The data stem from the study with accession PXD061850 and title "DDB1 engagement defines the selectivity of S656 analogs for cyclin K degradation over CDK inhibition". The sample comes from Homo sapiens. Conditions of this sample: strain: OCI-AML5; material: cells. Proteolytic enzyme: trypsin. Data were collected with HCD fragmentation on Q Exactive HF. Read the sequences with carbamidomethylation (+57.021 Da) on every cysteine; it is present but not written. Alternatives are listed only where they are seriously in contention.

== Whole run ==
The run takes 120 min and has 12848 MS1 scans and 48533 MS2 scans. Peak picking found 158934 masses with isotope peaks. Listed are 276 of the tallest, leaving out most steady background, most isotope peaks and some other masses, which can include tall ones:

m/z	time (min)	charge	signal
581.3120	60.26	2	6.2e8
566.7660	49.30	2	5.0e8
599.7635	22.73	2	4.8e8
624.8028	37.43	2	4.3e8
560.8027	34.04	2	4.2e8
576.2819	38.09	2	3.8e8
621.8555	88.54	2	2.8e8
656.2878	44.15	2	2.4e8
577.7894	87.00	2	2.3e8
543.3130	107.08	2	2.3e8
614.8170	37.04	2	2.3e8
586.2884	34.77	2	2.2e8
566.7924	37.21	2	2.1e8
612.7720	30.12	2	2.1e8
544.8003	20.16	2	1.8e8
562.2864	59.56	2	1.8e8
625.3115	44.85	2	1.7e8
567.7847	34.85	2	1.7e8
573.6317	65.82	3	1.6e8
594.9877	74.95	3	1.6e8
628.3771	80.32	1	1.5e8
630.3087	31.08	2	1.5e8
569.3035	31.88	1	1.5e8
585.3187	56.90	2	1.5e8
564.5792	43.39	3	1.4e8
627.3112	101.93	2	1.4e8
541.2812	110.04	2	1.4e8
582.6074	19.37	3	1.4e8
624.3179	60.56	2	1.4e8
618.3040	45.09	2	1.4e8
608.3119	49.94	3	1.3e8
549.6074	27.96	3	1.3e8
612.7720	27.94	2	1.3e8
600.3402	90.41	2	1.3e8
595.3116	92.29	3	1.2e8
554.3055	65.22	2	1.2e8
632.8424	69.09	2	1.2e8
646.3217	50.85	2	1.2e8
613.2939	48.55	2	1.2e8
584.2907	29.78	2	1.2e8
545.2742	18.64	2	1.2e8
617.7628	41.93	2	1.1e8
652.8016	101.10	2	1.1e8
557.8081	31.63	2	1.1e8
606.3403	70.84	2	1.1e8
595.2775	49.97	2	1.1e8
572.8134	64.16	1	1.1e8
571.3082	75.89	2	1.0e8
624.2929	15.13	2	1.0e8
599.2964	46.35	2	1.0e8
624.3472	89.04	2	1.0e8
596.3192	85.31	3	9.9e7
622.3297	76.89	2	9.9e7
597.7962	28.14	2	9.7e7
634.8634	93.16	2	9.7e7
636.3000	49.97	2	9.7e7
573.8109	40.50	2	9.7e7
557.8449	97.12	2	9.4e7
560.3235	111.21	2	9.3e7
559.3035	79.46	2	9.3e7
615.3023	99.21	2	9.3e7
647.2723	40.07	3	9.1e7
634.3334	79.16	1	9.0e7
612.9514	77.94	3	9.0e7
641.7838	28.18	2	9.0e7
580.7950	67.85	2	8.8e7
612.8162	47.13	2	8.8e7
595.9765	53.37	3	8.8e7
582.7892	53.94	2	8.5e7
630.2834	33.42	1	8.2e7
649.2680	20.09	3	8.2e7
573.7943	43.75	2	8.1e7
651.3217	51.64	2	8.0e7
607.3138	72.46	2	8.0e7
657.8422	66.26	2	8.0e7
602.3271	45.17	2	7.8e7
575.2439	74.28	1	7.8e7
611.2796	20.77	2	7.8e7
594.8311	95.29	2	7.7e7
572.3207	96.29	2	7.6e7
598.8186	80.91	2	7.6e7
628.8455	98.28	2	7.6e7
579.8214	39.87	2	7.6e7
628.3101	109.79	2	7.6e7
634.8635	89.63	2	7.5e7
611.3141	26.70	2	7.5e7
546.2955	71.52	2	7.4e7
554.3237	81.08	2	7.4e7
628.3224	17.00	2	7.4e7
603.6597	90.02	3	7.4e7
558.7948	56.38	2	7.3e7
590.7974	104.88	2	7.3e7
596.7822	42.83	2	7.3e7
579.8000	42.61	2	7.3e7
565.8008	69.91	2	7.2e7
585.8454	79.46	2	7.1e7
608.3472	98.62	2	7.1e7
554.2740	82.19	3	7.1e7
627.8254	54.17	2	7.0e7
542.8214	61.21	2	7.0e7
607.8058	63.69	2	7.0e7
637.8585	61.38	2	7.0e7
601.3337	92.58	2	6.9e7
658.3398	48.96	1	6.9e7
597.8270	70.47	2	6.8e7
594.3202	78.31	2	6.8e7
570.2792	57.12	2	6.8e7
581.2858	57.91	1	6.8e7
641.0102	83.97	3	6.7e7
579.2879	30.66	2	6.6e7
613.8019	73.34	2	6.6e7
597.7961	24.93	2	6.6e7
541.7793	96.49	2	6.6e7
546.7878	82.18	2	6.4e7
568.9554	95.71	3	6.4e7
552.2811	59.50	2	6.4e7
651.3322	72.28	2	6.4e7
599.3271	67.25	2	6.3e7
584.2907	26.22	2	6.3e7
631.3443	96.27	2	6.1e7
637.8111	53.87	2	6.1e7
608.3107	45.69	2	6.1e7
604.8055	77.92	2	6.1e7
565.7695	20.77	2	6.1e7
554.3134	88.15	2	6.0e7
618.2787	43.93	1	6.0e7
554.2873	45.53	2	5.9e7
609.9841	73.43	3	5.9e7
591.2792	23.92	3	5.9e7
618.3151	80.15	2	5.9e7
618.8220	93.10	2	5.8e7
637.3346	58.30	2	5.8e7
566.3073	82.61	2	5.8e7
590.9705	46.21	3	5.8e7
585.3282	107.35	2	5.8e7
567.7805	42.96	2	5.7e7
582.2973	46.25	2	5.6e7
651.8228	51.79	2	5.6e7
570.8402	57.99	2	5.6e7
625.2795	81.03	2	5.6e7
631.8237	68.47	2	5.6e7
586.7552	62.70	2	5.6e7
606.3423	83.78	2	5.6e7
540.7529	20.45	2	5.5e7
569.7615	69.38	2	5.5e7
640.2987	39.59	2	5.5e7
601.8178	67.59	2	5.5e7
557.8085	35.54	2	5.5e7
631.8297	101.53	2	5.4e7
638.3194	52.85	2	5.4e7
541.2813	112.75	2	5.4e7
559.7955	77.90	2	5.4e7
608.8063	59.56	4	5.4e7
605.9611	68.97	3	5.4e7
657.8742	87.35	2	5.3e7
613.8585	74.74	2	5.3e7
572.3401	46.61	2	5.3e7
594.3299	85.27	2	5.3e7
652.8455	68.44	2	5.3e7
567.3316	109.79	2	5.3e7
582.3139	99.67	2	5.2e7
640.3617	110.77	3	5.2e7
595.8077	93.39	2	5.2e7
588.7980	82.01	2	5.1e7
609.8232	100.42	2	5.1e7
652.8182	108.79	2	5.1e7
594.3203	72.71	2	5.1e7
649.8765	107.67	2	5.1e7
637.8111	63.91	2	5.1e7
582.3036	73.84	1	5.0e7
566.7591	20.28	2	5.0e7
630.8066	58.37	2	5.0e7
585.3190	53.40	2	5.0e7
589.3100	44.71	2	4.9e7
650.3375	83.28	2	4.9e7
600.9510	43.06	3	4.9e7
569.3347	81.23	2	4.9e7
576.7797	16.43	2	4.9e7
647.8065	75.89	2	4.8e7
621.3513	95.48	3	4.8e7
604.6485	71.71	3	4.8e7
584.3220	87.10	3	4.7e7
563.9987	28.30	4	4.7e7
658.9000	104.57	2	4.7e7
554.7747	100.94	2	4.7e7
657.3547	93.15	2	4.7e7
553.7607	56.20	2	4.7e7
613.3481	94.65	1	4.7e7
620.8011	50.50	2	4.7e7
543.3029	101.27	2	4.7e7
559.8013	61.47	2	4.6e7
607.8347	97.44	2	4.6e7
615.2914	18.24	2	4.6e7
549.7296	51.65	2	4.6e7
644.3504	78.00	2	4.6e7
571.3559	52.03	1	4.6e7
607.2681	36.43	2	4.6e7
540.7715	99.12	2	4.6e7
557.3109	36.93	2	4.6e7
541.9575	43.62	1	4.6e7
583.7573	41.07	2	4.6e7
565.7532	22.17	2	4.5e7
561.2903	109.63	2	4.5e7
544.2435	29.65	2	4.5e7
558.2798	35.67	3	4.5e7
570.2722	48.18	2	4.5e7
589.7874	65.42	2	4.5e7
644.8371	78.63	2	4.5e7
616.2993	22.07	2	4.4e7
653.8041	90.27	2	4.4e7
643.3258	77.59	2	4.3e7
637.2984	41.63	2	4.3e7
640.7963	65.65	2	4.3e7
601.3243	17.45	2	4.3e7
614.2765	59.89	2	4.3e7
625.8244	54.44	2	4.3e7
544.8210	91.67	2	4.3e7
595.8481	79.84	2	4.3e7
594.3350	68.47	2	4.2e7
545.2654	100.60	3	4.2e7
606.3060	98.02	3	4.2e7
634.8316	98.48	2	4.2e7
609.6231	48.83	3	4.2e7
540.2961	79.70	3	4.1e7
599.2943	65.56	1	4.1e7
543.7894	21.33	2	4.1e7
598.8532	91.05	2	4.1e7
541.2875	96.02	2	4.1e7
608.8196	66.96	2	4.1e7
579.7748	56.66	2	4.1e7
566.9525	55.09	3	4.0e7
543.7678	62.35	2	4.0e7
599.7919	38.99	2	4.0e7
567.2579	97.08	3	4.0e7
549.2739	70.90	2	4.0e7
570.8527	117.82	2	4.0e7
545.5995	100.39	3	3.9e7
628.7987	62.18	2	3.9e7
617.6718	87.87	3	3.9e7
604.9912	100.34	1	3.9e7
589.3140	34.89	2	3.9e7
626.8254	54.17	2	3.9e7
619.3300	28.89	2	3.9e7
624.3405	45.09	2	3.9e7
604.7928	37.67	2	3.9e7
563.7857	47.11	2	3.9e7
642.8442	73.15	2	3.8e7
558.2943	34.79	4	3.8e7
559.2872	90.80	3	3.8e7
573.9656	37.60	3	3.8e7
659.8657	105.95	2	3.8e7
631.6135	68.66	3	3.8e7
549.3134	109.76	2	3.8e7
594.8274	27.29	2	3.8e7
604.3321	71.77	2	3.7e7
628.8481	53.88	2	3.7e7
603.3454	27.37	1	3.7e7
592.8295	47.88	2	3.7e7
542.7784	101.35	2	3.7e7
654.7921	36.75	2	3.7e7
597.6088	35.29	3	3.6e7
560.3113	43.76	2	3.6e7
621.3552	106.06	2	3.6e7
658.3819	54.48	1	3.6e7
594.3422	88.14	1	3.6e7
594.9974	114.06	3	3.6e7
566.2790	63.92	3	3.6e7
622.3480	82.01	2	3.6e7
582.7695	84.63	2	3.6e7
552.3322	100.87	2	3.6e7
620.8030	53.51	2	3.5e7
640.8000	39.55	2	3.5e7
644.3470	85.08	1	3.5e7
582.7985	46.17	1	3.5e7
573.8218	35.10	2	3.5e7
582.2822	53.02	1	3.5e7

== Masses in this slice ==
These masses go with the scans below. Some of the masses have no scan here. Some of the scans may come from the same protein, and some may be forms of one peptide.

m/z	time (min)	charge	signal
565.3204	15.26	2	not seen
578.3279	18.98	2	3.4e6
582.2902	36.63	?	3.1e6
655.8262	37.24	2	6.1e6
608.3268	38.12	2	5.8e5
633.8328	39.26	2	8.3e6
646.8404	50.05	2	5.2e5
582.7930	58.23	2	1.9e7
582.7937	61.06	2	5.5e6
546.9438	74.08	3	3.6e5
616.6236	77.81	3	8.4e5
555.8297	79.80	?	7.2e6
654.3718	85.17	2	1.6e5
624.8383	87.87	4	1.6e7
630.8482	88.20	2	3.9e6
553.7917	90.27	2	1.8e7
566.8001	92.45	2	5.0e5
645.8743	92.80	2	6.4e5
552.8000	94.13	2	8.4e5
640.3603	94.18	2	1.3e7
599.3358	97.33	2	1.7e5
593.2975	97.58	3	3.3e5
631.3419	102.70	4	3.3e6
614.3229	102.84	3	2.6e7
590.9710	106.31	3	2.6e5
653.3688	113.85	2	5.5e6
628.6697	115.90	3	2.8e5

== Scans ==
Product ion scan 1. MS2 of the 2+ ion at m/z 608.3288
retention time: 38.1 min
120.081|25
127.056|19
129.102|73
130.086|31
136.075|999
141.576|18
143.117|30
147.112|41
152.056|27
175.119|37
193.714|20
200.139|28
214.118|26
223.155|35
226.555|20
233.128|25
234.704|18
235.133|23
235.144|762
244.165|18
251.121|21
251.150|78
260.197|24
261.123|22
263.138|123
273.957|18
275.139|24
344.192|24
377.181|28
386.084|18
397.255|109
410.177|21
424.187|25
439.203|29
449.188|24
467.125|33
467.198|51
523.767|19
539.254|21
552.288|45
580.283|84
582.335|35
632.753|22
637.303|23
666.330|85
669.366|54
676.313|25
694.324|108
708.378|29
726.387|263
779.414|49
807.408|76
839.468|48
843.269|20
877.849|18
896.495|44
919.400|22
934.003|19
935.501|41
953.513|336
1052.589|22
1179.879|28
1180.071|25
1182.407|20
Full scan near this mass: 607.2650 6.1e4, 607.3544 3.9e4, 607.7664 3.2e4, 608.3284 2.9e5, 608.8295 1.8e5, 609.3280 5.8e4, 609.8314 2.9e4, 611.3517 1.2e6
Top candidate: YVGGIGSGQHLK, near certain
Protein: HEAT repeat-containing protein 5B (HEATR5B, Q9P2D3)
Peak labels:
129.102	y1-H2O
130.086	y1-NH3
136.075	Y immonium
147.112	y1
214.118	internal VGG
223.155	internal HL-CO
235.144	a2
251.150	internal HL
260.197	y2
263.138	b2
377.181	b4
397.255	y3
410.177	internal SGQH
582.335	y5
669.366	y6
708.378	y7-H2O
726.387	y7
839.468	y8
896.495	y9
935.501	y10-H2O
953.513	y10
1052.589	y11

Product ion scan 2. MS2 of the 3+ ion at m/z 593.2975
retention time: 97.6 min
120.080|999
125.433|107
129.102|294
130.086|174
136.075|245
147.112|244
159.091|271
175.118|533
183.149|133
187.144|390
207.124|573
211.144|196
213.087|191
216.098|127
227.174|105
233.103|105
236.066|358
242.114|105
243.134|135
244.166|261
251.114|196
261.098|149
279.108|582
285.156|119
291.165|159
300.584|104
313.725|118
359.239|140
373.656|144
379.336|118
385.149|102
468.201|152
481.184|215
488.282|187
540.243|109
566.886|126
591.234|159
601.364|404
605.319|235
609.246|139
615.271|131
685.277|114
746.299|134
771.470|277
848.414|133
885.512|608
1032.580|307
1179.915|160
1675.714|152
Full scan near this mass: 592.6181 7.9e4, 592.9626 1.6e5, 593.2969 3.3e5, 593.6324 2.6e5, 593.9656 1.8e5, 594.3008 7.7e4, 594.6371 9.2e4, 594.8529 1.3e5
Top candidate: (+26)-DHMAQHFNGLLEIAR, very likely
Protein: Transportin-3 (TNPO3, Q9Y5L0)
Peak labels:
120.080	F immonium
175.118	y1
227.174	internal LL
243.134	internal LE
251.114	a2
261.098	b2-H2O
279.108	b2
285.156	internal NGL
359.239	y3
373.656	b6^2
468.201	internal HMAQ
481.184	b4
488.282	y4
591.234	b5-H2O
601.364	y5
609.246	b5
746.299	b6
771.470	y7
885.512	y8
1032.580	y9

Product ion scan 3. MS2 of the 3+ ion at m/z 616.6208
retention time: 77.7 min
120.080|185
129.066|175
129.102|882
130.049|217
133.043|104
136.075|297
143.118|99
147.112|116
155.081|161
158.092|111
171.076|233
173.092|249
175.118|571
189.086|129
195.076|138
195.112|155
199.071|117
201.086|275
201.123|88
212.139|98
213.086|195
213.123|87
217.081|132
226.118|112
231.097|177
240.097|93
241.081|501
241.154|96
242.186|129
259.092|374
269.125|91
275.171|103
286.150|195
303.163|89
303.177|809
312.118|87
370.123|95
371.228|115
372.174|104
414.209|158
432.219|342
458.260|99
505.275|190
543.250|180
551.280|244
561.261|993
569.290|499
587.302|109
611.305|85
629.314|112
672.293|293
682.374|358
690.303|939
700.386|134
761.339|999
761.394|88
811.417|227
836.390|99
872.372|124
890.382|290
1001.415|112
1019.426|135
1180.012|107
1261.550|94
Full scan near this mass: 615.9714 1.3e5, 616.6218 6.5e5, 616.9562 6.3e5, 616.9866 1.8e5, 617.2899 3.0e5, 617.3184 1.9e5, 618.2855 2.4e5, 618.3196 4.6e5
Top candidate: ESLKELEEEAEEEQR, near certain
Protein: Phosducin-like protein 3 (PDCL3, Q9H2J4)
Peak labels:
158.092	y1-NH3
173.092	internal EA-CO
175.118	y1
189.086	a2
199.071	b2-H2O
201.086	internal EA
201.123	internal SL
217.081	b2
231.097	internal EE-CO
241.081	internal EE-H2O
242.186	internal LK
259.092	internal EE
286.150	y2-NH3
303.177	y2
371.228	internal LKE
372.174	internal ELE
414.209	y3-H2O
432.219	y3
458.260	b4
543.250	y4-H2O
561.261	y4
569.290	b5-H2O
587.302	b5
672.293	y5-H2O
682.374	b6-H2O
690.303	y5
700.386	b6
761.339	y6
811.417	b7-H2O
872.372	y7-H2O
890.382	y7
1001.415	y8-H2O
1019.426	y8
1261.550	y10

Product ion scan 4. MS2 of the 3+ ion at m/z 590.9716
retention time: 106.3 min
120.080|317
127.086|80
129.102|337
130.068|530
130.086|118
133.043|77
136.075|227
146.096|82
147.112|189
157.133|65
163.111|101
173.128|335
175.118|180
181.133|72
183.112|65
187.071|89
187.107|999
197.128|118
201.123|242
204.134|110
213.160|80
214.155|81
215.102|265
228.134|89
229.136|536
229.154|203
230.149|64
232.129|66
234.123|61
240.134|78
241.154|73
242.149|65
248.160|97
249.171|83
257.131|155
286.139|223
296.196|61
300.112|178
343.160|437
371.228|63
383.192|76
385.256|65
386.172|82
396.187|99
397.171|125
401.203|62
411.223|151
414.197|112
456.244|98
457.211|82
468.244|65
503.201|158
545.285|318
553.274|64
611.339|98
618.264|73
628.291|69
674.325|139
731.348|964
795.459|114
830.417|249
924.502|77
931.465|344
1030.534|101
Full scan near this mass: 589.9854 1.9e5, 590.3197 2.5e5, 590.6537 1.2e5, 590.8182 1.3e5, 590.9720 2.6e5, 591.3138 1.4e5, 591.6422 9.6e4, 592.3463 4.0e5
Top candidate: DVQIGDIVTVGECRPL, near certain
Protein: Small ribosomal subunit protein uS17 (RPS11, P62280)
Peak labels:
133.043	C(cam) immonium
187.107	a2
215.102	b2
229.154	y2
286.139	internal IGD
343.160	b3
385.256	y3
414.197	internal QIGD
456.244	b4
503.201	internal GECR
545.285	y4
628.291	b6
674.325	y5
731.348	y6
830.417	y7
931.465	y8
1030.534	y9

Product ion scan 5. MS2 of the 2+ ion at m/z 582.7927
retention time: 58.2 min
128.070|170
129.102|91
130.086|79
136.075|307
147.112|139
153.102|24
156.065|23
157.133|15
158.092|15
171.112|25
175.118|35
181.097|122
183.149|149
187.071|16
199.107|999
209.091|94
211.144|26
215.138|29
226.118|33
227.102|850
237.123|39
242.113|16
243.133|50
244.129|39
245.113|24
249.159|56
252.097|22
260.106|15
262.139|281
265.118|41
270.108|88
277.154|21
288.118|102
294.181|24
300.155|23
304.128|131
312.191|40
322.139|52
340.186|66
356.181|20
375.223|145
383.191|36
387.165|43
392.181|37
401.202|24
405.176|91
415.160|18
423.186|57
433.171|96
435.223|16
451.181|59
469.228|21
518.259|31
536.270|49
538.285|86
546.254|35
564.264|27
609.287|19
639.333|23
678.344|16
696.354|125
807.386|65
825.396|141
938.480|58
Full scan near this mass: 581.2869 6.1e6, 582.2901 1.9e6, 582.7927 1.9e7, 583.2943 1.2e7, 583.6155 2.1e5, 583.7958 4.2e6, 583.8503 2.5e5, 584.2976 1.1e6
Top candidate: (+26)-EAIEGTYIDK, very likely
Protein: Small ribosomal subunit protein uS17 (RPS11, P62280)
Peak labels:
128.070	a1
129.102	y1-H2O
130.086	y1-NH3
136.075	Y immonium
147.112	y1
156.065	b1
187.071	internal EG
199.107	a2
209.091	b2-H2O
215.138	internal IE-CO
227.102	b2
237.123	internal TY-CO
243.133	internal IE
244.129	y2-H2O
245.113	y2-NH3
249.159	internal YI-CO
262.139	y2
265.118	internal TY
270.108	internal EGT-H2O
277.154	internal YI
288.118	internal EGT
300.155	internal IEG
304.128	internal GTY-H2O
312.191	a3
322.139	internal GTY
340.186	b3
375.223	y3
392.181	internal YID
401.202	internal IEGT
435.223	internal GTYI
451.181	internal EGTY
469.228	b4
538.285	y4
609.287	b6-H2O
639.333	y5
678.344	y6-H2O
696.354	y6
807.386	y7-H2O
825.396	y7
938.480	y8

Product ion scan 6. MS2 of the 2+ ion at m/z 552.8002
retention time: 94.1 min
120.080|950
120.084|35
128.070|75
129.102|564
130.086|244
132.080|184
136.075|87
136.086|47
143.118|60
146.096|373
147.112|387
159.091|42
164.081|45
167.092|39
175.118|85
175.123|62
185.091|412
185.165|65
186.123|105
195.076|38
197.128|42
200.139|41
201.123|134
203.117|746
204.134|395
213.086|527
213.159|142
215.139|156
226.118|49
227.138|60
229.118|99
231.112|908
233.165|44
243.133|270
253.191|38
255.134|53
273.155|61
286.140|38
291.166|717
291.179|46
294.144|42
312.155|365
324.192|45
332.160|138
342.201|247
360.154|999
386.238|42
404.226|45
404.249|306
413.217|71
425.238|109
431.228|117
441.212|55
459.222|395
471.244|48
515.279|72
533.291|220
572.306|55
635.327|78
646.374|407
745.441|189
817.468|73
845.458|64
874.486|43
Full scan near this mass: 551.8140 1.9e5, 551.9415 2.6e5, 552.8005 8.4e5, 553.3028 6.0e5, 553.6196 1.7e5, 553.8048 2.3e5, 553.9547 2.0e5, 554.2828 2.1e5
Top candidate: (+26)-FGEVLEISGK, very likely
Protein: Phosducin-like protein 3 (PDCL3, Q9H2J4)
Peak labels:
120.080	F immonium
129.102	y1-H2O
130.086	y1-NH3
146.096	a1
147.112	y1
185.165	internal VL-CO
186.123	y2-H2O
201.123	internal IS
203.117	a2
204.134	y2
213.159	internal VL
215.139	internal LE-CO
229.118	internal EV
231.112	b2
243.133	internal LE
273.155	y3-H2O
286.140	internal GEV
291.166	y3
324.192	internal EVL-H2O
332.160	a3
342.201	internal EVL
360.154	b3
386.238	y4-H2O
404.249	y4
431.228	a4
441.212	b4-H2O
459.222	b4
471.244	internal EVLE
515.279	y5-H2O
533.291	y5
572.306	b5
646.374	y6
745.441	y7
874.486	y8

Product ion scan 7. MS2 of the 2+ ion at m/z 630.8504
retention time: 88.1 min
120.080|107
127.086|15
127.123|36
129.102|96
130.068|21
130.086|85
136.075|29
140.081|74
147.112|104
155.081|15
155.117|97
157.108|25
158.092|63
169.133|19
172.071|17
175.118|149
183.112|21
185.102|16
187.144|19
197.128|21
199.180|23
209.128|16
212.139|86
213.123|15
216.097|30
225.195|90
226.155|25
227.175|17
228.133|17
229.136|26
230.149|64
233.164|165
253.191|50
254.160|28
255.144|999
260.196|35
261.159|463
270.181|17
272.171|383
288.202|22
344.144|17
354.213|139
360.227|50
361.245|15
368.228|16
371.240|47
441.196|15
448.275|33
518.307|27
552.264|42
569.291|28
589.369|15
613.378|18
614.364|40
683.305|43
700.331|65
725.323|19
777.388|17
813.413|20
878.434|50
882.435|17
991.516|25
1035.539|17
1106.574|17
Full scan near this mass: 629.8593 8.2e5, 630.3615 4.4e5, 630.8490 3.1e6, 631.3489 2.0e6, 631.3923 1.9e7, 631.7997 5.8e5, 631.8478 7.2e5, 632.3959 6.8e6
Top candidate: (+26)-KALDDMISTLK, very likely
Protein: T-complex protein 1 subunit gamma (CCT3, P49368)
Peak labels:
127.123	a1
129.102	y1-H2O
130.086	y1-NH3
147.112	y1
155.117	b1
209.128	b2-NH3
226.155	b2
260.196	y2
361.245	y3
448.275	y4
552.264	b5-NH3
569.291	b5
683.305	b6-NH3
700.331	b6
813.413	b7
882.435	b8-H2O
1035.539	y9
1106.574	y10

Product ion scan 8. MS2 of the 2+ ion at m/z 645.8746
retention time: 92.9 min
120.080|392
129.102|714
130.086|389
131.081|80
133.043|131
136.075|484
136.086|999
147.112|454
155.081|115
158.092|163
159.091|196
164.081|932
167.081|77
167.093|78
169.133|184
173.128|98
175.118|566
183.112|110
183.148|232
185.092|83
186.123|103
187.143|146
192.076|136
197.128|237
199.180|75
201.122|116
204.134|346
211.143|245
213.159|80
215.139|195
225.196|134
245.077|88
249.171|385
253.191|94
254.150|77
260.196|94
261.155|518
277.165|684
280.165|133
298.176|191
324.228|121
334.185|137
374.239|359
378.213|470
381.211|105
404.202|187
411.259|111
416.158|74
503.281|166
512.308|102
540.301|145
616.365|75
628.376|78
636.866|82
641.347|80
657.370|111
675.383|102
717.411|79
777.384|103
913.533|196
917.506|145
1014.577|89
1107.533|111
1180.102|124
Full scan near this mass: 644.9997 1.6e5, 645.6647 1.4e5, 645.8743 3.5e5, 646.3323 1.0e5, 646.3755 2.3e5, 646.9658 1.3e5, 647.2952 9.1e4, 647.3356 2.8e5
Top candidate: (+26)-HLTPVTLELGGK, very likely
Protein: Aldehyde dehydrogenase family 3 member A2 (ALDH3A2, P51648) (or a close relative)
Peak labels:
129.102	y1-H2O
130.086	y1-NH3
136.086	a1
147.112	y1
164.081	b1
169.133	internal PV-CO
173.128	internal VT-CO
183.112	internal VT-H2O
186.123	y2-H2O
187.143	internal LT-CO
197.128	internal PV
201.122	internal VT
204.134	y2
215.139	internal LT
249.171	a2
261.155	y3
277.165	b2
280.165	internal TPV-H2O
298.176	internal TPV
374.239	y4
378.213	b3
411.259	internal LTPV
503.281	y5
540.301	internal PVTLE
616.365	y6
636.866	p-H2O^2
657.370	b6-H2O
675.383	b6
717.411	y7
913.533	y9
917.506	b8
1014.577	y10

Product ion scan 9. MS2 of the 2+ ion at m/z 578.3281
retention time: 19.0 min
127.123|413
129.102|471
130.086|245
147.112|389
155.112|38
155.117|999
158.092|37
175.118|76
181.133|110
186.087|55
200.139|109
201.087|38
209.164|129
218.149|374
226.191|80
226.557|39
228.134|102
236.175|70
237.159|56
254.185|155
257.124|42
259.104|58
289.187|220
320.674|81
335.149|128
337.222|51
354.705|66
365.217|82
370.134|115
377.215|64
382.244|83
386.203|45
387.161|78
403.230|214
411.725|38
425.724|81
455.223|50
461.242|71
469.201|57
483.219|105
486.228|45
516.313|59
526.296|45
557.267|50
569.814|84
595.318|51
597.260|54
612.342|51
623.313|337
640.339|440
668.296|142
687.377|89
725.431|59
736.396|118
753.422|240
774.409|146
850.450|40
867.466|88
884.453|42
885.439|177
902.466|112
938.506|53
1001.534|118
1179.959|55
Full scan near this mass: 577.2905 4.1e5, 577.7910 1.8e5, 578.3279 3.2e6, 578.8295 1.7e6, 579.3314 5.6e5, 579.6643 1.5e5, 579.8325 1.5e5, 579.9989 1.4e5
Top candidate: (+26)-KVQSGNINAAK, very likely
Protein: T-complex protein 1 subunit gamma (CCT3, P49368)
Peak labels:
127.123	a1
129.102	y1-H2O
130.086	y1-NH3
147.112	y1
155.117	b1
158.092	internal NA-CO
186.087	internal NA
200.139	y2-H2O
218.149	y2
226.191	a2
228.134	internal VQ
236.175	b2-H2O
237.159	b2-NH3
254.185	b2
257.124	internal NAA
259.104	internal SGN
289.187	y3
320.674	b6^2
365.217	b3-NH3
377.215	b7^2
382.244	b3
386.203	y4-NH3
387.161	internal QSGN
403.230	y4
425.724	b8-NH3^2
461.242	b9-NH3^2
516.313	y5
526.296	b5
569.814	p-NH3^2
612.342	a6
623.313	b6-NH3
640.339	b6
687.377	y7
725.431	a7
736.396	b7-NH3
753.422	b7
774.409	y8
867.466	b8
884.453	y9-H2O
885.439	y9-NH3
902.466	y9
938.506	b9
1001.534	y10

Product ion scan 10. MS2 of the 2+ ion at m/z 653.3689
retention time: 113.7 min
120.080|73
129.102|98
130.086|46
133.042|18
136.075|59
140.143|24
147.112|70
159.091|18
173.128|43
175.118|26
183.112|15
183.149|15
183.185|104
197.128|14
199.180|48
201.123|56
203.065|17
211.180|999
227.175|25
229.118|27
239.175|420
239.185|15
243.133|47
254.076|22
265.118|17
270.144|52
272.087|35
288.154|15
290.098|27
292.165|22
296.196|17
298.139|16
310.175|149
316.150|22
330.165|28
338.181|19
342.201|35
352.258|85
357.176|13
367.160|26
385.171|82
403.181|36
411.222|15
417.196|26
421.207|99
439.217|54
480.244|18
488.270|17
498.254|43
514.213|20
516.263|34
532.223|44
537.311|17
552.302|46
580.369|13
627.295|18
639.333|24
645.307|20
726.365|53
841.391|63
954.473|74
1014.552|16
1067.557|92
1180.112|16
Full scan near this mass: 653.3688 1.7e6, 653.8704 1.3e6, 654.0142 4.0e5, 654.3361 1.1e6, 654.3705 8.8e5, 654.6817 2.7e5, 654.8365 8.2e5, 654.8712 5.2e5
Top candidate: (+26)-IVLLDSSLEYK, very likely
Protein: T-complex protein 1 subunit gamma (CCT3, P49368)
Peak labels:
129.102	y1-H2O
130.086	y1-NH3
136.075	Y immonium
147.112	y1
173.128	internal SL-CO
183.112	internal SL-H2O
199.180	internal LL-CO
201.123	internal SL
203.065	internal DS
211.180	a2
227.175	internal LL
229.118	internal LD
239.175	b2
243.133	internal LE
270.144	internal SSL-H2O
272.087	internal DSS-H2O
288.154	internal SSL
290.098	internal DSS
292.165	y2-H2O
298.139	internal LDS-H2O
310.175	y2
316.150	internal LDS
330.165	internal SLE
342.201	internal LLD
352.258	b3
403.181	internal LDSS
417.196	internal SSLE
421.207	y3-H2O
439.217	y3
552.302	y4
580.369	b5
639.333	y5
726.365	y6
841.391	y7
954.473	y8
1067.557	y9

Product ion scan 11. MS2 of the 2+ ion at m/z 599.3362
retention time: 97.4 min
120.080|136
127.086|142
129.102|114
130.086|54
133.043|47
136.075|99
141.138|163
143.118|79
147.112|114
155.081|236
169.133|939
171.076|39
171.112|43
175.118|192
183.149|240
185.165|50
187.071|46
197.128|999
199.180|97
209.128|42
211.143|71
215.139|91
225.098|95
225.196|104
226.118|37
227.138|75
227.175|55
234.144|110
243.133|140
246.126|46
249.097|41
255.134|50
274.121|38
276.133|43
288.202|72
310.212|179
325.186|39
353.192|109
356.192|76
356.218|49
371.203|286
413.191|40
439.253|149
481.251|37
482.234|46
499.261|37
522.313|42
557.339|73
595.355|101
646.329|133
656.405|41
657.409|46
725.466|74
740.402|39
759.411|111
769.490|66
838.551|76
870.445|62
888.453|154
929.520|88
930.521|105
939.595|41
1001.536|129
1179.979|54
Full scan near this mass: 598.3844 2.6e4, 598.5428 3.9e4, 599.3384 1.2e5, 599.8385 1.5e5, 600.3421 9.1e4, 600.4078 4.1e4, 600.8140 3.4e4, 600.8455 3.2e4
Top candidate: (+26)-VALEIFQHSK, very likely
Protein: Large ribosomal subunit protein mL39 (MRPL39, Q9NYK5)
Peak labels:
120.080	F immonium
129.102	y1-H2O
130.086	y1-NH3
147.112	y1
169.133	a2
197.128	b2
215.139	internal LE-CO
225.098	internal HS
234.144	y2
243.133	internal LE
276.133	internal FQ
310.212	b3
353.192	y3-H2O
356.218	internal LEI
371.203	y3
413.191	internal FQH
439.253	b4
481.251	y4-H2O
482.234	y4-NH3
499.261	y4
646.329	y5
759.411	y6
870.445	y7-H2O
888.453	y7
1001.536	y8

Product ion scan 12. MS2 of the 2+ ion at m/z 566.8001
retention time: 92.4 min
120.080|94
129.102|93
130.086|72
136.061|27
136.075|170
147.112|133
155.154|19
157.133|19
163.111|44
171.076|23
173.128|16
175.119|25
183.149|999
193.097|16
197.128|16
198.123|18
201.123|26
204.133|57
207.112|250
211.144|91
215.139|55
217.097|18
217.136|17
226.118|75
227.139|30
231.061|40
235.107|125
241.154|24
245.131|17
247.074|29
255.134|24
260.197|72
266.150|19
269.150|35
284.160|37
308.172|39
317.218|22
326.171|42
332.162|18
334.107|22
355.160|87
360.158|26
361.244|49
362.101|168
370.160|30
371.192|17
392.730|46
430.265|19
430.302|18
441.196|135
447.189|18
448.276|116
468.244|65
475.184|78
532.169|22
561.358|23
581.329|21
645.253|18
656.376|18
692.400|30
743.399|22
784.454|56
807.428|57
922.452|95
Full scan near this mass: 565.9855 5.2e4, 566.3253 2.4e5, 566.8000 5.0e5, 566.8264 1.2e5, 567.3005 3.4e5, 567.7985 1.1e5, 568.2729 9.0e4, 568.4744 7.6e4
Against scan 7, the neutral mass is about 128.10 Da lighter. The peaks in common include scan 7's y1, y2, y3 and y4. Moved by the same mass: scan 7's b5 to 441.196 (b4 here).
Top candidate: (+26)-ALDDMISTLK, very likely
Protein: T-complex protein 1 subunit gamma (CCT3, P49368)
Peak labels:
129.102	y1-H2O
130.086	y1-NH3
147.112	y1
173.128	internal IS-CO
183.149	a2
197.128	internal TL-H2O
201.123	internal IS
211.144	b2
215.139	internal TL
217.136	internal MI-CO
231.061	internal DD
245.131	internal MI
247.074	internal DM
260.197	y2
326.171	b3
332.162	internal MIS
360.158	internal DMI
361.244	y3
362.101	internal DDM
430.265	y4-H2O
441.196	b4
447.189	internal DMIS
448.276	y4
475.184	internal LDDM
561.358	y5
692.400	y6
807.428	y7
922.452	y8

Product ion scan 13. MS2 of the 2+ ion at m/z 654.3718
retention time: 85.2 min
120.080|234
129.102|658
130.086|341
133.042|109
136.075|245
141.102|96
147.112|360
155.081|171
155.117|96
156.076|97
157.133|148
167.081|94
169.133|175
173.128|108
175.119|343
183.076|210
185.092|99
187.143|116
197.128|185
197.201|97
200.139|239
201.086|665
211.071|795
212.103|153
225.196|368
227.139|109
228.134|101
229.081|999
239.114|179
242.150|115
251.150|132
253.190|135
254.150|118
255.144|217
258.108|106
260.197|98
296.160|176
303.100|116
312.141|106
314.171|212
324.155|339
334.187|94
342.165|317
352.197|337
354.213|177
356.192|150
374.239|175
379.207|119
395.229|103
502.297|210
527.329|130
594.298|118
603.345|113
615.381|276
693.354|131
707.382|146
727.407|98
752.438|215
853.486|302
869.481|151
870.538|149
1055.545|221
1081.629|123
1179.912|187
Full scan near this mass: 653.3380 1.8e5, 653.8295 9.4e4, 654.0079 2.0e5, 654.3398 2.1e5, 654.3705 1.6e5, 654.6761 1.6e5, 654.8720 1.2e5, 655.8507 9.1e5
Top candidate: (+26)-DSLLTHIQNLK, very likely
Protein: Transportin-3 (TNPO3, Q9Y5L0)
Peak labels:
129.102	y1-H2O
130.086	y1-NH3
147.112	y1
200.139	internal NL-CO
201.086	a2
211.071	b2-H2O
228.134	internal NL
229.081	b2
239.114	internal TH
242.150	internal IQ
251.150	internal HI
260.197	y2
314.171	a3
324.155	b3-H2O
334.187	internal LTH-H2O
342.165	b3
352.197	internal LTH
356.192	internal IQN
374.239	y3
379.207	internal HIQ
502.297	y4
615.381	y5
693.354	b6
752.438	y6
853.486	y7

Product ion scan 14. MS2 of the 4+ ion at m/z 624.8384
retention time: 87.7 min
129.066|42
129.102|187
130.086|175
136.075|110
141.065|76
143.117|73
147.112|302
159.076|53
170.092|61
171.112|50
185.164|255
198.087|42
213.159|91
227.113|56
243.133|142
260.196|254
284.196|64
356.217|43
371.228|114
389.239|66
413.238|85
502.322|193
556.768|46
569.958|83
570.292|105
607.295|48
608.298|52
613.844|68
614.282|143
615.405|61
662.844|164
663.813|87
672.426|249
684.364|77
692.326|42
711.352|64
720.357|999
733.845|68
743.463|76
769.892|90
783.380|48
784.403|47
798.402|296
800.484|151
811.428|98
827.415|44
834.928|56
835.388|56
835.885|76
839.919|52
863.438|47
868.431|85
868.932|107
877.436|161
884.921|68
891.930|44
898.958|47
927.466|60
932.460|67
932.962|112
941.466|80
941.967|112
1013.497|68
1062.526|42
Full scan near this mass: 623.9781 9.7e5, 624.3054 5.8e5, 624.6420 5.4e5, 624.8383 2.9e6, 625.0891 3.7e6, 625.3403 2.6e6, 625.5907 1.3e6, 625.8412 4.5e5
Top candidate: IVSRPEELREDDVGTGAGLLEIK, near certain
Protein: T-complex protein 1 subunit gamma (CCT3, P49368)
Peak labels:
129.066	internal GA
129.102	y1-H2O
130.086	y1-NH3
141.065	internal GT-H2O
143.117	internal GL-CO
147.112	y1
159.076	internal GT
171.112	internal GL
185.164	a2
213.159	b2
243.133	internal EL
260.196	y2
284.196	internal GLL
356.217	internal LLE
371.228	y3-H2O
389.239	y3
413.238	internal GLLE
502.322	y4
615.405	y5
662.844	b11^2
672.426	y6
711.352	b12-H2O^2
720.357	b12^2
743.463	y7
769.892	b13^2
798.402	b14^2
800.484	y8
811.428	b7
839.919	b15-H2O^2
868.431	b16-H2O^2
868.932	b16-H2O^2 M+1
877.436	b16^2
932.460	b18-H2O^2
932.962	b18-H2O^2 M+1
941.466	b18^2
941.967	b18^2 M+1

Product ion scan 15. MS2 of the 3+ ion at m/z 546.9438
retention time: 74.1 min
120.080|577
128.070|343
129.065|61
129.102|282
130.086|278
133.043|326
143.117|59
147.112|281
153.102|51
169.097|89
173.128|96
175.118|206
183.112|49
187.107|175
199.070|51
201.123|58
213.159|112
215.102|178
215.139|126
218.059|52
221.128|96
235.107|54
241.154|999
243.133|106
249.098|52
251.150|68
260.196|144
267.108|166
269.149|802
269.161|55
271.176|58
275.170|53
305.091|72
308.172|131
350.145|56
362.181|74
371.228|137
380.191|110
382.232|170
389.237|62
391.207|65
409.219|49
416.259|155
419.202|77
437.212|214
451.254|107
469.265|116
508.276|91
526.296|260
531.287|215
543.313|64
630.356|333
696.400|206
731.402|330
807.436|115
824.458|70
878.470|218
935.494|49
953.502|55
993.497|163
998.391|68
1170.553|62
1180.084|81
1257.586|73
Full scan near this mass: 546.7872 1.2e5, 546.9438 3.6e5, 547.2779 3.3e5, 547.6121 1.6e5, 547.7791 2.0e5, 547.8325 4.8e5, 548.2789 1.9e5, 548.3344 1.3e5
Top candidate: (+26)-LELSGCEQGLHEIK, very likely
Protein: Methylated-DNA--protein-cysteine methyltransferase (MGMT, P16455)
Peak labels:
129.102	y1-H2O
130.086	y1-NH3
133.043	C(cam) immonium
147.112	y1
173.128	internal LS-CO
183.112	internal LS-H2O
201.123	internal LS
215.139	internal EL-CO
218.059	internal GC
241.154	a2
243.133	internal EL
249.098	internal HE-H2O
251.150	internal LH
260.196	y2
267.108	internal HE
269.149	b2
305.091	internal SGC
308.172	internal GLH
362.181	internal LHE-H2O
371.228	y3-H2O
380.191	internal LHE
382.232	b3
389.237	y3
437.212	internal GLHE
451.254	b4-H2O
469.265	b4
508.276	b5-H2O
696.400	y6
807.436	y7-NH3
824.458	y7
935.494	y8-H2O
953.502	y8
1170.553	y10
1257.586	y11

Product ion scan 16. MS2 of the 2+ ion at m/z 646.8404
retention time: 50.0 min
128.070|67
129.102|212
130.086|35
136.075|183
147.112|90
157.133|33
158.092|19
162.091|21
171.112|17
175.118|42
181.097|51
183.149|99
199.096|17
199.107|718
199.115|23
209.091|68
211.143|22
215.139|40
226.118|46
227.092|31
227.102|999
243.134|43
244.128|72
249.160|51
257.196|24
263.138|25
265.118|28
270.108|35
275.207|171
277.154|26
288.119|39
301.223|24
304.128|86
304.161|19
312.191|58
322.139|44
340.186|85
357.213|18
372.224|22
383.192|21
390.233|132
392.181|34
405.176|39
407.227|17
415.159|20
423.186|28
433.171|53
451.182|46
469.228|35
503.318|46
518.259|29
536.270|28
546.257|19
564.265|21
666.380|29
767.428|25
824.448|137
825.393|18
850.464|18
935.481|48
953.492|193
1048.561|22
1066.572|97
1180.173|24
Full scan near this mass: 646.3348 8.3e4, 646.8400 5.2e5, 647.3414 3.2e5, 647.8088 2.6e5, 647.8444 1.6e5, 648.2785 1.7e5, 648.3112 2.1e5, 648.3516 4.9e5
Compared with scan 5, this peptide measures about 128.10 Da heavier. Recurring here: that scan's b2, b3, b4 and y1. Moved by the same mass: that scan's y2 to 390.233 (y3 here), y3 to 503.318 (y4 here), y4 to 666.380 (y5 here), y5 to 767.428 (y6 here), y6 to 824.448 (y7 here).
Top candidate: (+26)-EAIEGTYIDKK, very likely
Protein: Small ribosomal subunit protein uS17 (RPS11, P62280)
Peak labels:
128.070	a1
129.102	y1-H2O
130.086	y1-NH3
136.075	Y immonium
147.112	y1
199.107	a2
209.091	b2-H2O
215.139	internal IE-CO
227.102	b2
243.134	internal IE
244.128	internal DK
249.160	internal YI-CO
257.196	y2-H2O
265.118	internal TY
270.108	internal EGT-H2O
275.207	y2
277.154	internal YI
288.119	internal EGT
304.128	internal GTY-H2O
312.191	a3
322.139	internal GTY
340.186	b3
357.213	internal IDK
372.224	y3-H2O
390.233	y3
392.181	internal YID
451.182	internal EGTY
469.228	b4
503.318	y4
666.380	y5
767.428	y6
824.448	y7
935.481	y8-H2O
953.492	y8
1048.561	y9-H2O
1066.572	y9

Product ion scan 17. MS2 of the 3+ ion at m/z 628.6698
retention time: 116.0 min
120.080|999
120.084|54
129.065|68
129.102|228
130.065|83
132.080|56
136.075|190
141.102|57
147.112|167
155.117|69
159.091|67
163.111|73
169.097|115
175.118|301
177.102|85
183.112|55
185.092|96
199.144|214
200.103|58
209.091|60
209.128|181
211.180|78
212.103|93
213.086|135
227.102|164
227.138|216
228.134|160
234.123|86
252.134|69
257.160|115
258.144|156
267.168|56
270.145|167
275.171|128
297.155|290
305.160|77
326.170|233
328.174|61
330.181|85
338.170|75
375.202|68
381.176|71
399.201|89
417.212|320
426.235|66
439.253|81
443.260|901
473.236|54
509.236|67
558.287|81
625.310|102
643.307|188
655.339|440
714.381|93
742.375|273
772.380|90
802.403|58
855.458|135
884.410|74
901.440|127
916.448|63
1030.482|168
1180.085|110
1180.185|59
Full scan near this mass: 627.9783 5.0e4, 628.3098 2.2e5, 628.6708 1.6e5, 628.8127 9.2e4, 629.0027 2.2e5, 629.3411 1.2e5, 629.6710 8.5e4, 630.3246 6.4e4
Top candidate: (+26)-DKFPEVIINFPDPAQK, very likely
Protein: Vigilin (HDLBP, Q00341)
Peak labels:
120.080	F immonium
129.102	y1-H2O
141.102	internal PA-CO
147.112	y1
169.097	internal PA
185.092	internal PD-CO
200.103	b3-H2O^2
209.091	internal PE-H2O
213.086	internal PD
227.102	internal PE
228.134	internal IN
252.134	b2-H2O
257.160	y2-H2O
258.144	y2-NH3
270.145	b2
275.171	y2
297.155	internal PAQ
326.170	internal PEV
328.174	y6^2
375.202	internal INF
381.176	internal PDPA
399.201	b3-H2O
417.212	b3
426.235	y4-NH3
439.253	internal PEVI
443.260	y4
473.236	internal FPEV
509.236	internal PDPAQ
558.287	y5
643.307	b5
655.339	y6
714.381	a6
742.375	b6
802.403	y7
855.458	b7
916.448	y8

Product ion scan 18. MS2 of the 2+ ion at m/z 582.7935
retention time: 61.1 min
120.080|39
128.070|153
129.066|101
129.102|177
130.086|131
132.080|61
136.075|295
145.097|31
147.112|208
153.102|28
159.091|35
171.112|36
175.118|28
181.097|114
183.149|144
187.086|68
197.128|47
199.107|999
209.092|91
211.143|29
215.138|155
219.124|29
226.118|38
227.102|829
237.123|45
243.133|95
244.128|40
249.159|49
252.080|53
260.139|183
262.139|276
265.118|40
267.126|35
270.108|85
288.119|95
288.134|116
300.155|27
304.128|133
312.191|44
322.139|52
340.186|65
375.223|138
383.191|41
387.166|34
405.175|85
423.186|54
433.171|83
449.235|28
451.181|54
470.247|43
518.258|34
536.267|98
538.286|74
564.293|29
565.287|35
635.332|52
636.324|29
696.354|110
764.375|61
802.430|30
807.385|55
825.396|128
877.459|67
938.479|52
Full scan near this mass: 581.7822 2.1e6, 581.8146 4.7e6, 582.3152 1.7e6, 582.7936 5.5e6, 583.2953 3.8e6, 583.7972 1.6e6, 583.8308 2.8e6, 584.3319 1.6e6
Same precursor as scan 5, but 3 min later. Recurring here: that scan's b3, y1, y2, y3, y4, y6, y7 and y8.
Top candidate: (+26)-EAIEGTYIDK, very likely
Protein: Small ribosomal subunit protein uS17 (RPS11, P62280)
Peak labels:
128.070	a1
129.102	y1-H2O
130.086	y1-NH3
136.075	Y immonium
147.112	y1
199.107	a2
209.092	b2-H2O
215.138	internal IE-CO
227.102	b2
237.123	internal TY-CO
243.133	internal IE
244.128	y2-H2O
262.139	y2
265.118	internal TY
270.108	internal EGT-H2O
288.119	internal EGT
300.155	internal IEG
304.128	internal GTY-H2O
312.191	a3
322.139	internal GTY
340.186	b3
375.223	y3
451.181	internal EGTY
538.286	y4
696.354	y6
807.385	y7-H2O
825.396	y7
938.479	y8

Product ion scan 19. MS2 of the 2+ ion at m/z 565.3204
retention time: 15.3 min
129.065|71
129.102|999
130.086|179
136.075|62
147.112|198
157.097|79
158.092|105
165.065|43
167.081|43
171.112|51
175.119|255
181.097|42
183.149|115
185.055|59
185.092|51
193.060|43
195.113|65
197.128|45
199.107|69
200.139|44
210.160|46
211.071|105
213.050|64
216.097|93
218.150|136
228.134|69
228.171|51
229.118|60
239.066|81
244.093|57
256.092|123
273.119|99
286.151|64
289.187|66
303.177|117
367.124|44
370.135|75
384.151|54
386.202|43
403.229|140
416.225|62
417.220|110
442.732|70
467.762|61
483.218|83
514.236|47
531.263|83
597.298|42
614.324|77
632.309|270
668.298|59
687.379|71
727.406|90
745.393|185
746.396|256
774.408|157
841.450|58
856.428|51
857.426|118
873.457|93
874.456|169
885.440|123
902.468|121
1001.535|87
Against scan 9, the neutral mass is about 26.02 Da lighter. Shared peaks include scan 9's y1, y2, y3, y4, y7, y8, y9 and y10. Moved by the same mass: scan 9's b2 to 228.171, b6 to 614.324, b7 to 727.406, b8 to 841.450.
Top candidate: KVQSGNINAAK, near certain
Protein: T-complex protein 1 subunit gamma (CCT3, P49368)
Peak labels:
129.102	y1-H2O
130.086	y1-NH3
147.112	y1
200.139	y2-H2O
210.160	b2-H2O
218.150	y2
228.171	b2
273.119	internal QSG
289.187	y3
386.202	y4-NH3
403.229	y4
442.732	y9-H2O^2
597.298	b6-NH3
614.324	b6
687.379	y7
727.406	b7
774.408	y8
841.450	b8
885.440	y9-NH3
902.468	y9
1001.535	y10

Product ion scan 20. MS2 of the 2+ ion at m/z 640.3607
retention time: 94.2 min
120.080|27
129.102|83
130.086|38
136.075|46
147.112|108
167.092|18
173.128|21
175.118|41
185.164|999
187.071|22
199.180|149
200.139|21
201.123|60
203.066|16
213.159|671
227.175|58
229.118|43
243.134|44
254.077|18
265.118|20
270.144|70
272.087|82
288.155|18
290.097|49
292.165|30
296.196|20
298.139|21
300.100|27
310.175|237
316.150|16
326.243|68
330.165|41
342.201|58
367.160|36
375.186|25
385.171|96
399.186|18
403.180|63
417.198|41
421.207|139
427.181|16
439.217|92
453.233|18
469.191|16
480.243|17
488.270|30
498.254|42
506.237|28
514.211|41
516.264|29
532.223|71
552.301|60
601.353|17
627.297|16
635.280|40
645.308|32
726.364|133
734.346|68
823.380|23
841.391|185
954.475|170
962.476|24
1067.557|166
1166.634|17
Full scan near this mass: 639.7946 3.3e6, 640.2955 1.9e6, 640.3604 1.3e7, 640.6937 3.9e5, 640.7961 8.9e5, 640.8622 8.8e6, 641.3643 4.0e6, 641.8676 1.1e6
Relative to scan 10, the neutral mass is about 26.02 Da lighter. Recurring here: scan 10's y1, y2, y3, y4, y6, y7, y8 and y9. Moved by the same mass: that scan's b2 to 213.159, b3 to 326.243.
Top candidate: IVLLDSSLEYK, near certain
Protein: T-complex protein 1 subunit gamma (CCT3, P49368)
Peak labels:
129.102	y1-H2O
130.086	y1-NH3
136.075	Y immonium
147.112	y1
173.128	internal SL-CO
185.164	a2
199.180	internal LL-CO
201.123	internal SL
203.066	internal DS
213.159	b2
227.175	internal LL
229.118	internal LD
243.134	internal LE
270.144	internal SSL-H2O
272.087	internal DSS-H2O
288.155	internal SSL
290.097	internal DSS
292.165	y2-H2O
298.139	internal LDS-H2O
310.175	y2
316.150	internal LDS
326.243	b3
330.165	internal SLE
342.201	internal LLD
403.180	internal LDSS
417.198	internal SSLE
421.207	y3-H2O
439.217	y3
552.301	y4
726.364	y6
823.380	y7-H2O
841.391	y7
954.475	y8
1067.557	y9
1166.634	y10

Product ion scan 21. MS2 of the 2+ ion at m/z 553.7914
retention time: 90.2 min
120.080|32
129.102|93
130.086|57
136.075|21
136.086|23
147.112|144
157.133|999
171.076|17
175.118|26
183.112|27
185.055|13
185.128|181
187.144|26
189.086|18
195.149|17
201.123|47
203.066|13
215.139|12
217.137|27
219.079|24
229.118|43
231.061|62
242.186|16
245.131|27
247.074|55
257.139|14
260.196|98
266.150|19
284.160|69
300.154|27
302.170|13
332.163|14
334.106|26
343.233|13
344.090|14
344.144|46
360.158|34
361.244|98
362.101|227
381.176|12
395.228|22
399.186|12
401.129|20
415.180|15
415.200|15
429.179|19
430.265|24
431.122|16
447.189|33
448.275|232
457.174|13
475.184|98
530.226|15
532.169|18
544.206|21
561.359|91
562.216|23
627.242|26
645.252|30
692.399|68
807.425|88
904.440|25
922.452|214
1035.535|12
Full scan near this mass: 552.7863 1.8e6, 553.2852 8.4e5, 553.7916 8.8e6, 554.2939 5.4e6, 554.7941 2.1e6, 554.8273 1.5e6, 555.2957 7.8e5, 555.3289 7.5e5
Compared with scan 12, this peptide measures about 26.02 Da lighter. The peaks in common include that scan's y1, y2, y3, y4, y5, y6, y7 and y8. Shifted by that mass: scan 12's b2 to 185.128, b3 to 300.154, b4 to 415.180.
Top candidate: ALDDMISTLK, near certain
Protein: T-complex protein 1 subunit gamma (CCT3, P49368)
Peak labels:
129.102	y1-H2O
130.086	y1-NH3
147.112	y1
157.133	a2
171.076	internal ST-H2O
183.112	internal IS-H2O
185.128	b2
187.144	internal TL-CO
189.086	internal ST
201.123	internal IS
203.066	internal DD-CO
215.139	internal TL
217.137	internal MI-CO
219.079	internal DM-CO
229.118	internal LD
231.061	internal DD
242.186	y2-H2O
245.131	internal MI
247.074	internal DM
260.196	y2
284.160	internal IST-H2O
300.154	b3
302.170	internal IST
332.163	internal MIS
343.233	y3-H2O
344.144	internal LDD
360.158	internal DMI
361.244	y3
362.101	internal DDM
415.180	b4
430.265	y4-H2O
447.189	internal DMIS
448.275	y4
475.184	internal LDDM
561.359	y5
692.399	y6
807.425	y7
904.440	y8-H2O
922.452	y8
1035.535	y9

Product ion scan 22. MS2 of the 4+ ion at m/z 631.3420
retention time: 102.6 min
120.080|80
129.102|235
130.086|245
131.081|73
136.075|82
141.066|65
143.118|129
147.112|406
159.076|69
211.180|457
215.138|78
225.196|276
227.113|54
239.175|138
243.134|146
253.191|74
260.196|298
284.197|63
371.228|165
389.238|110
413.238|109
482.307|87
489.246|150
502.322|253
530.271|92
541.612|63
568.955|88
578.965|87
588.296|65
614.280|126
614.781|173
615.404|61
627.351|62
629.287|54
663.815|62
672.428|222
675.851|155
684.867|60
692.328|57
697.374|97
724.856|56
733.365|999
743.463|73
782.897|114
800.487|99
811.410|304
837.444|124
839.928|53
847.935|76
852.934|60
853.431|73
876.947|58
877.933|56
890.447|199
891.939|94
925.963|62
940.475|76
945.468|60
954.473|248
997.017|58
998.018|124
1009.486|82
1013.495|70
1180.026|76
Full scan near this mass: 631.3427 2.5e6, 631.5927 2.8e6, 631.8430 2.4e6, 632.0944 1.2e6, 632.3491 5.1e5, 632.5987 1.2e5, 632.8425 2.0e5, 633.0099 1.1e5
Compared with scan 14, this peptide measures about 26.01 Da heavier. Recurring here: scan 14's y1, y2, y3, y4, y5, y6, y7 and y8. Shifted by that mass, divided by the ion's charge: that scan's b2 to 239.175, b7 to 837.444, b11^2 to 675.851, b12^2 to 733.365, b13^2 to 782.897.
Top candidate: (+26)-IVSRPEELREDDVGTGAGLLEIK, likely
Protein: T-complex protein 1 subunit gamma (CCT3, P49368), if the peptide is right
Peak labels:
129.102	y1-H2O
130.086	y1-NH3
131.081	internal GT-CO
141.066	internal GT-H2O
147.112	y1
159.076	internal GT
211.180	a2
215.138	internal EL-CO
239.175	b2
243.134	internal EL
260.196	y2
284.197	internal GLL
371.228	y3-H2O
389.238	y3
413.238	internal GLLE
482.307	b4
489.246	b12^3
502.322	y4
615.404	y5
672.428	y6
675.851	b11^2
724.856	b12-NH3^2
733.365	b12^2
743.463	y7
782.897	b13^2
800.487	y8
811.410	b14^2
837.444	b7
852.934	b15-H2O^2
853.431	b15-H2O^2 M+1
890.447	b16^2
925.963	b17^2
945.468	b18-H2O^2
954.473	b18^2

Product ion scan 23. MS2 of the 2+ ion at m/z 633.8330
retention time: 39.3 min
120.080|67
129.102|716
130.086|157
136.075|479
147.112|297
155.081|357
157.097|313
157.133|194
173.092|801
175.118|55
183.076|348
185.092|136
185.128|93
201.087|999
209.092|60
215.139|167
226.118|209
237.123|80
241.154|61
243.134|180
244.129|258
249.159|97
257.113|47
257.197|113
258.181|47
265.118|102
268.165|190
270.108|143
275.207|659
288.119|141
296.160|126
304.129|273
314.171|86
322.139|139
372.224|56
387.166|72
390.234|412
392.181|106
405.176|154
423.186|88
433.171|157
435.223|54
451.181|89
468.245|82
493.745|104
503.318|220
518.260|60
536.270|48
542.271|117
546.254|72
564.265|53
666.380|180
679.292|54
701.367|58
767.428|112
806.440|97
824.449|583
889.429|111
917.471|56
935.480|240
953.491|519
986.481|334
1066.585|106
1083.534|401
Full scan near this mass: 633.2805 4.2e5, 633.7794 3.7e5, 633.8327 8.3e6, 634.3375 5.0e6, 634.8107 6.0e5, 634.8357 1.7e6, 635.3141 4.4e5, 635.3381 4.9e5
Against scan 16, this peptide measures about 26.01 Da lighter. Shared peaks include that scan's y2, y3, y4, y5, y6, y7, y8 and y9. Shifted by that mass: that scan's b2 to 201.087, b3 to 314.171.
Top candidate: EAIEGTYIDKK, near certain
Protein: Small ribosomal subunit protein uS17 (RPS11, P62280)
Peak labels:
129.102	y1-H2O
130.086	y1-NH3
136.075	Y immonium
147.112	y1
157.133	internal AI-CO
173.092	a2
183.076	b2-H2O
185.128	internal AI
201.087	b2
215.139	internal IE-CO
237.123	internal TY-CO
243.134	internal IE
244.129	internal DK
257.197	y2-H2O
258.181	y2-NH3
265.118	internal TY
270.108	internal EGT-H2O
275.207	y2
288.119	internal EGT
296.160	b3-H2O
304.129	internal GTY-H2O
314.171	b3
322.139	internal GTY
372.224	y3-H2O
390.234	y3
392.181	internal YID
435.223	internal GTYI
451.181	internal EGTY
468.245	y8-H2O^2
503.318	y4
666.380	y5
767.428	y6
806.440	y7-H2O
824.449	y7
935.480	y8-H2O
953.491	y8
1066.585	y9
Likely co-fragmented peptide: SPPPGMGLNQNR/2 at m/z 634.31, with y1 175.118, b2 185.092, y6 701.367, y8 889.429, y9 986.481, y10 1083.534

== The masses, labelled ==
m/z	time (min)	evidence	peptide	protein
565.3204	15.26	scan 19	KVQSGNINAAK	CCT3
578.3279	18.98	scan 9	(+26)-KVQSGNINAAK	CCT3
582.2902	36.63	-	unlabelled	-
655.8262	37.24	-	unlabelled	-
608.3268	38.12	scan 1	YVGGIGSGQHLK	HEATR5B
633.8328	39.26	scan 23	EAIEGTYIDKK	RPS11
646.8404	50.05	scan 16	(+26)-EAIEGTYIDKK	RPS11
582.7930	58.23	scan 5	(+26)-EAIEGTYIDK	RPS11
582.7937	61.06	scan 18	(+26)-EAIEGTYIDK	RPS11
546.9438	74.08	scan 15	(+26)-LELSGCEQGLHEIK	MGMT
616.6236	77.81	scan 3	ESLKELEEEAEEEQR	PDCL3
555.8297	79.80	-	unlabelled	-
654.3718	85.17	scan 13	(+26)-DSLLTHIQNLK	TNPO3
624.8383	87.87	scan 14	IVSRPEELREDDVGTGAGLLEIK	CCT3
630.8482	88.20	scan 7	(+26)-KALDDMISTLK	CCT3
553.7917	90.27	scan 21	ALDDMISTLK	CCT3
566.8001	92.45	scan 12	(+26)-ALDDMISTLK	CCT3
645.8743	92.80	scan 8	(+26)-HLTPVTLELGGK	ALDH3A2 (or a close relative)
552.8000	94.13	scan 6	(+26)-FGEVLEISGK	PDCL3
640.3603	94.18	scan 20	IVLLDSSLEYK	CCT3
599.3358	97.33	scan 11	(+26)-VALEIFQHSK	MRPL39
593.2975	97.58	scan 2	(+26)-DHMAQHFNGLLEIAR	TNPO3
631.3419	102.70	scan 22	(+26)-IVSRPEELREDDVGTGAGLLEIK (uncertain)	CCT3, if the peptide is right
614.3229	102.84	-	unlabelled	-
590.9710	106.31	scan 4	DVQIGDIVTVGECRPL	RPS11
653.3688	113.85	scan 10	(+26)-IVLLDSSLEYK	CCT3
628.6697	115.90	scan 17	(+26)-DKFPEVIINFPDPAQK	HDLBP

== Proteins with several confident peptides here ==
- Scans 2 and 13: 2 peptides of Transportin-3 (TNPO3, Q9Y5L0). These scans cover residues 88-98 and 532-546 of its 923 residues.
- Scans 3 and 6: 2 peptides of Phosducin-like protein 3 (PDCL3, Q9H2J4). These scans cover residues 24-38 and 91-100 of its 239 residues.
- Scans 4, 5, 16, 18 and 23: 3 peptides of Small ribosomal subunit protein uS17 (RPS11, P62280). These scans cover residues 49-59 and 119-134 of its 158 residues.
- Scans 7, 9, 10, 12, 14, 19, 20 and 21: 5 peptides of T-complex protein 1 subunit gamma (CCT3, P49368). These scans cover residues 21-31, 128-138, 238-248 and 331-353 of its 545 residues. Scan 22 may belong here too.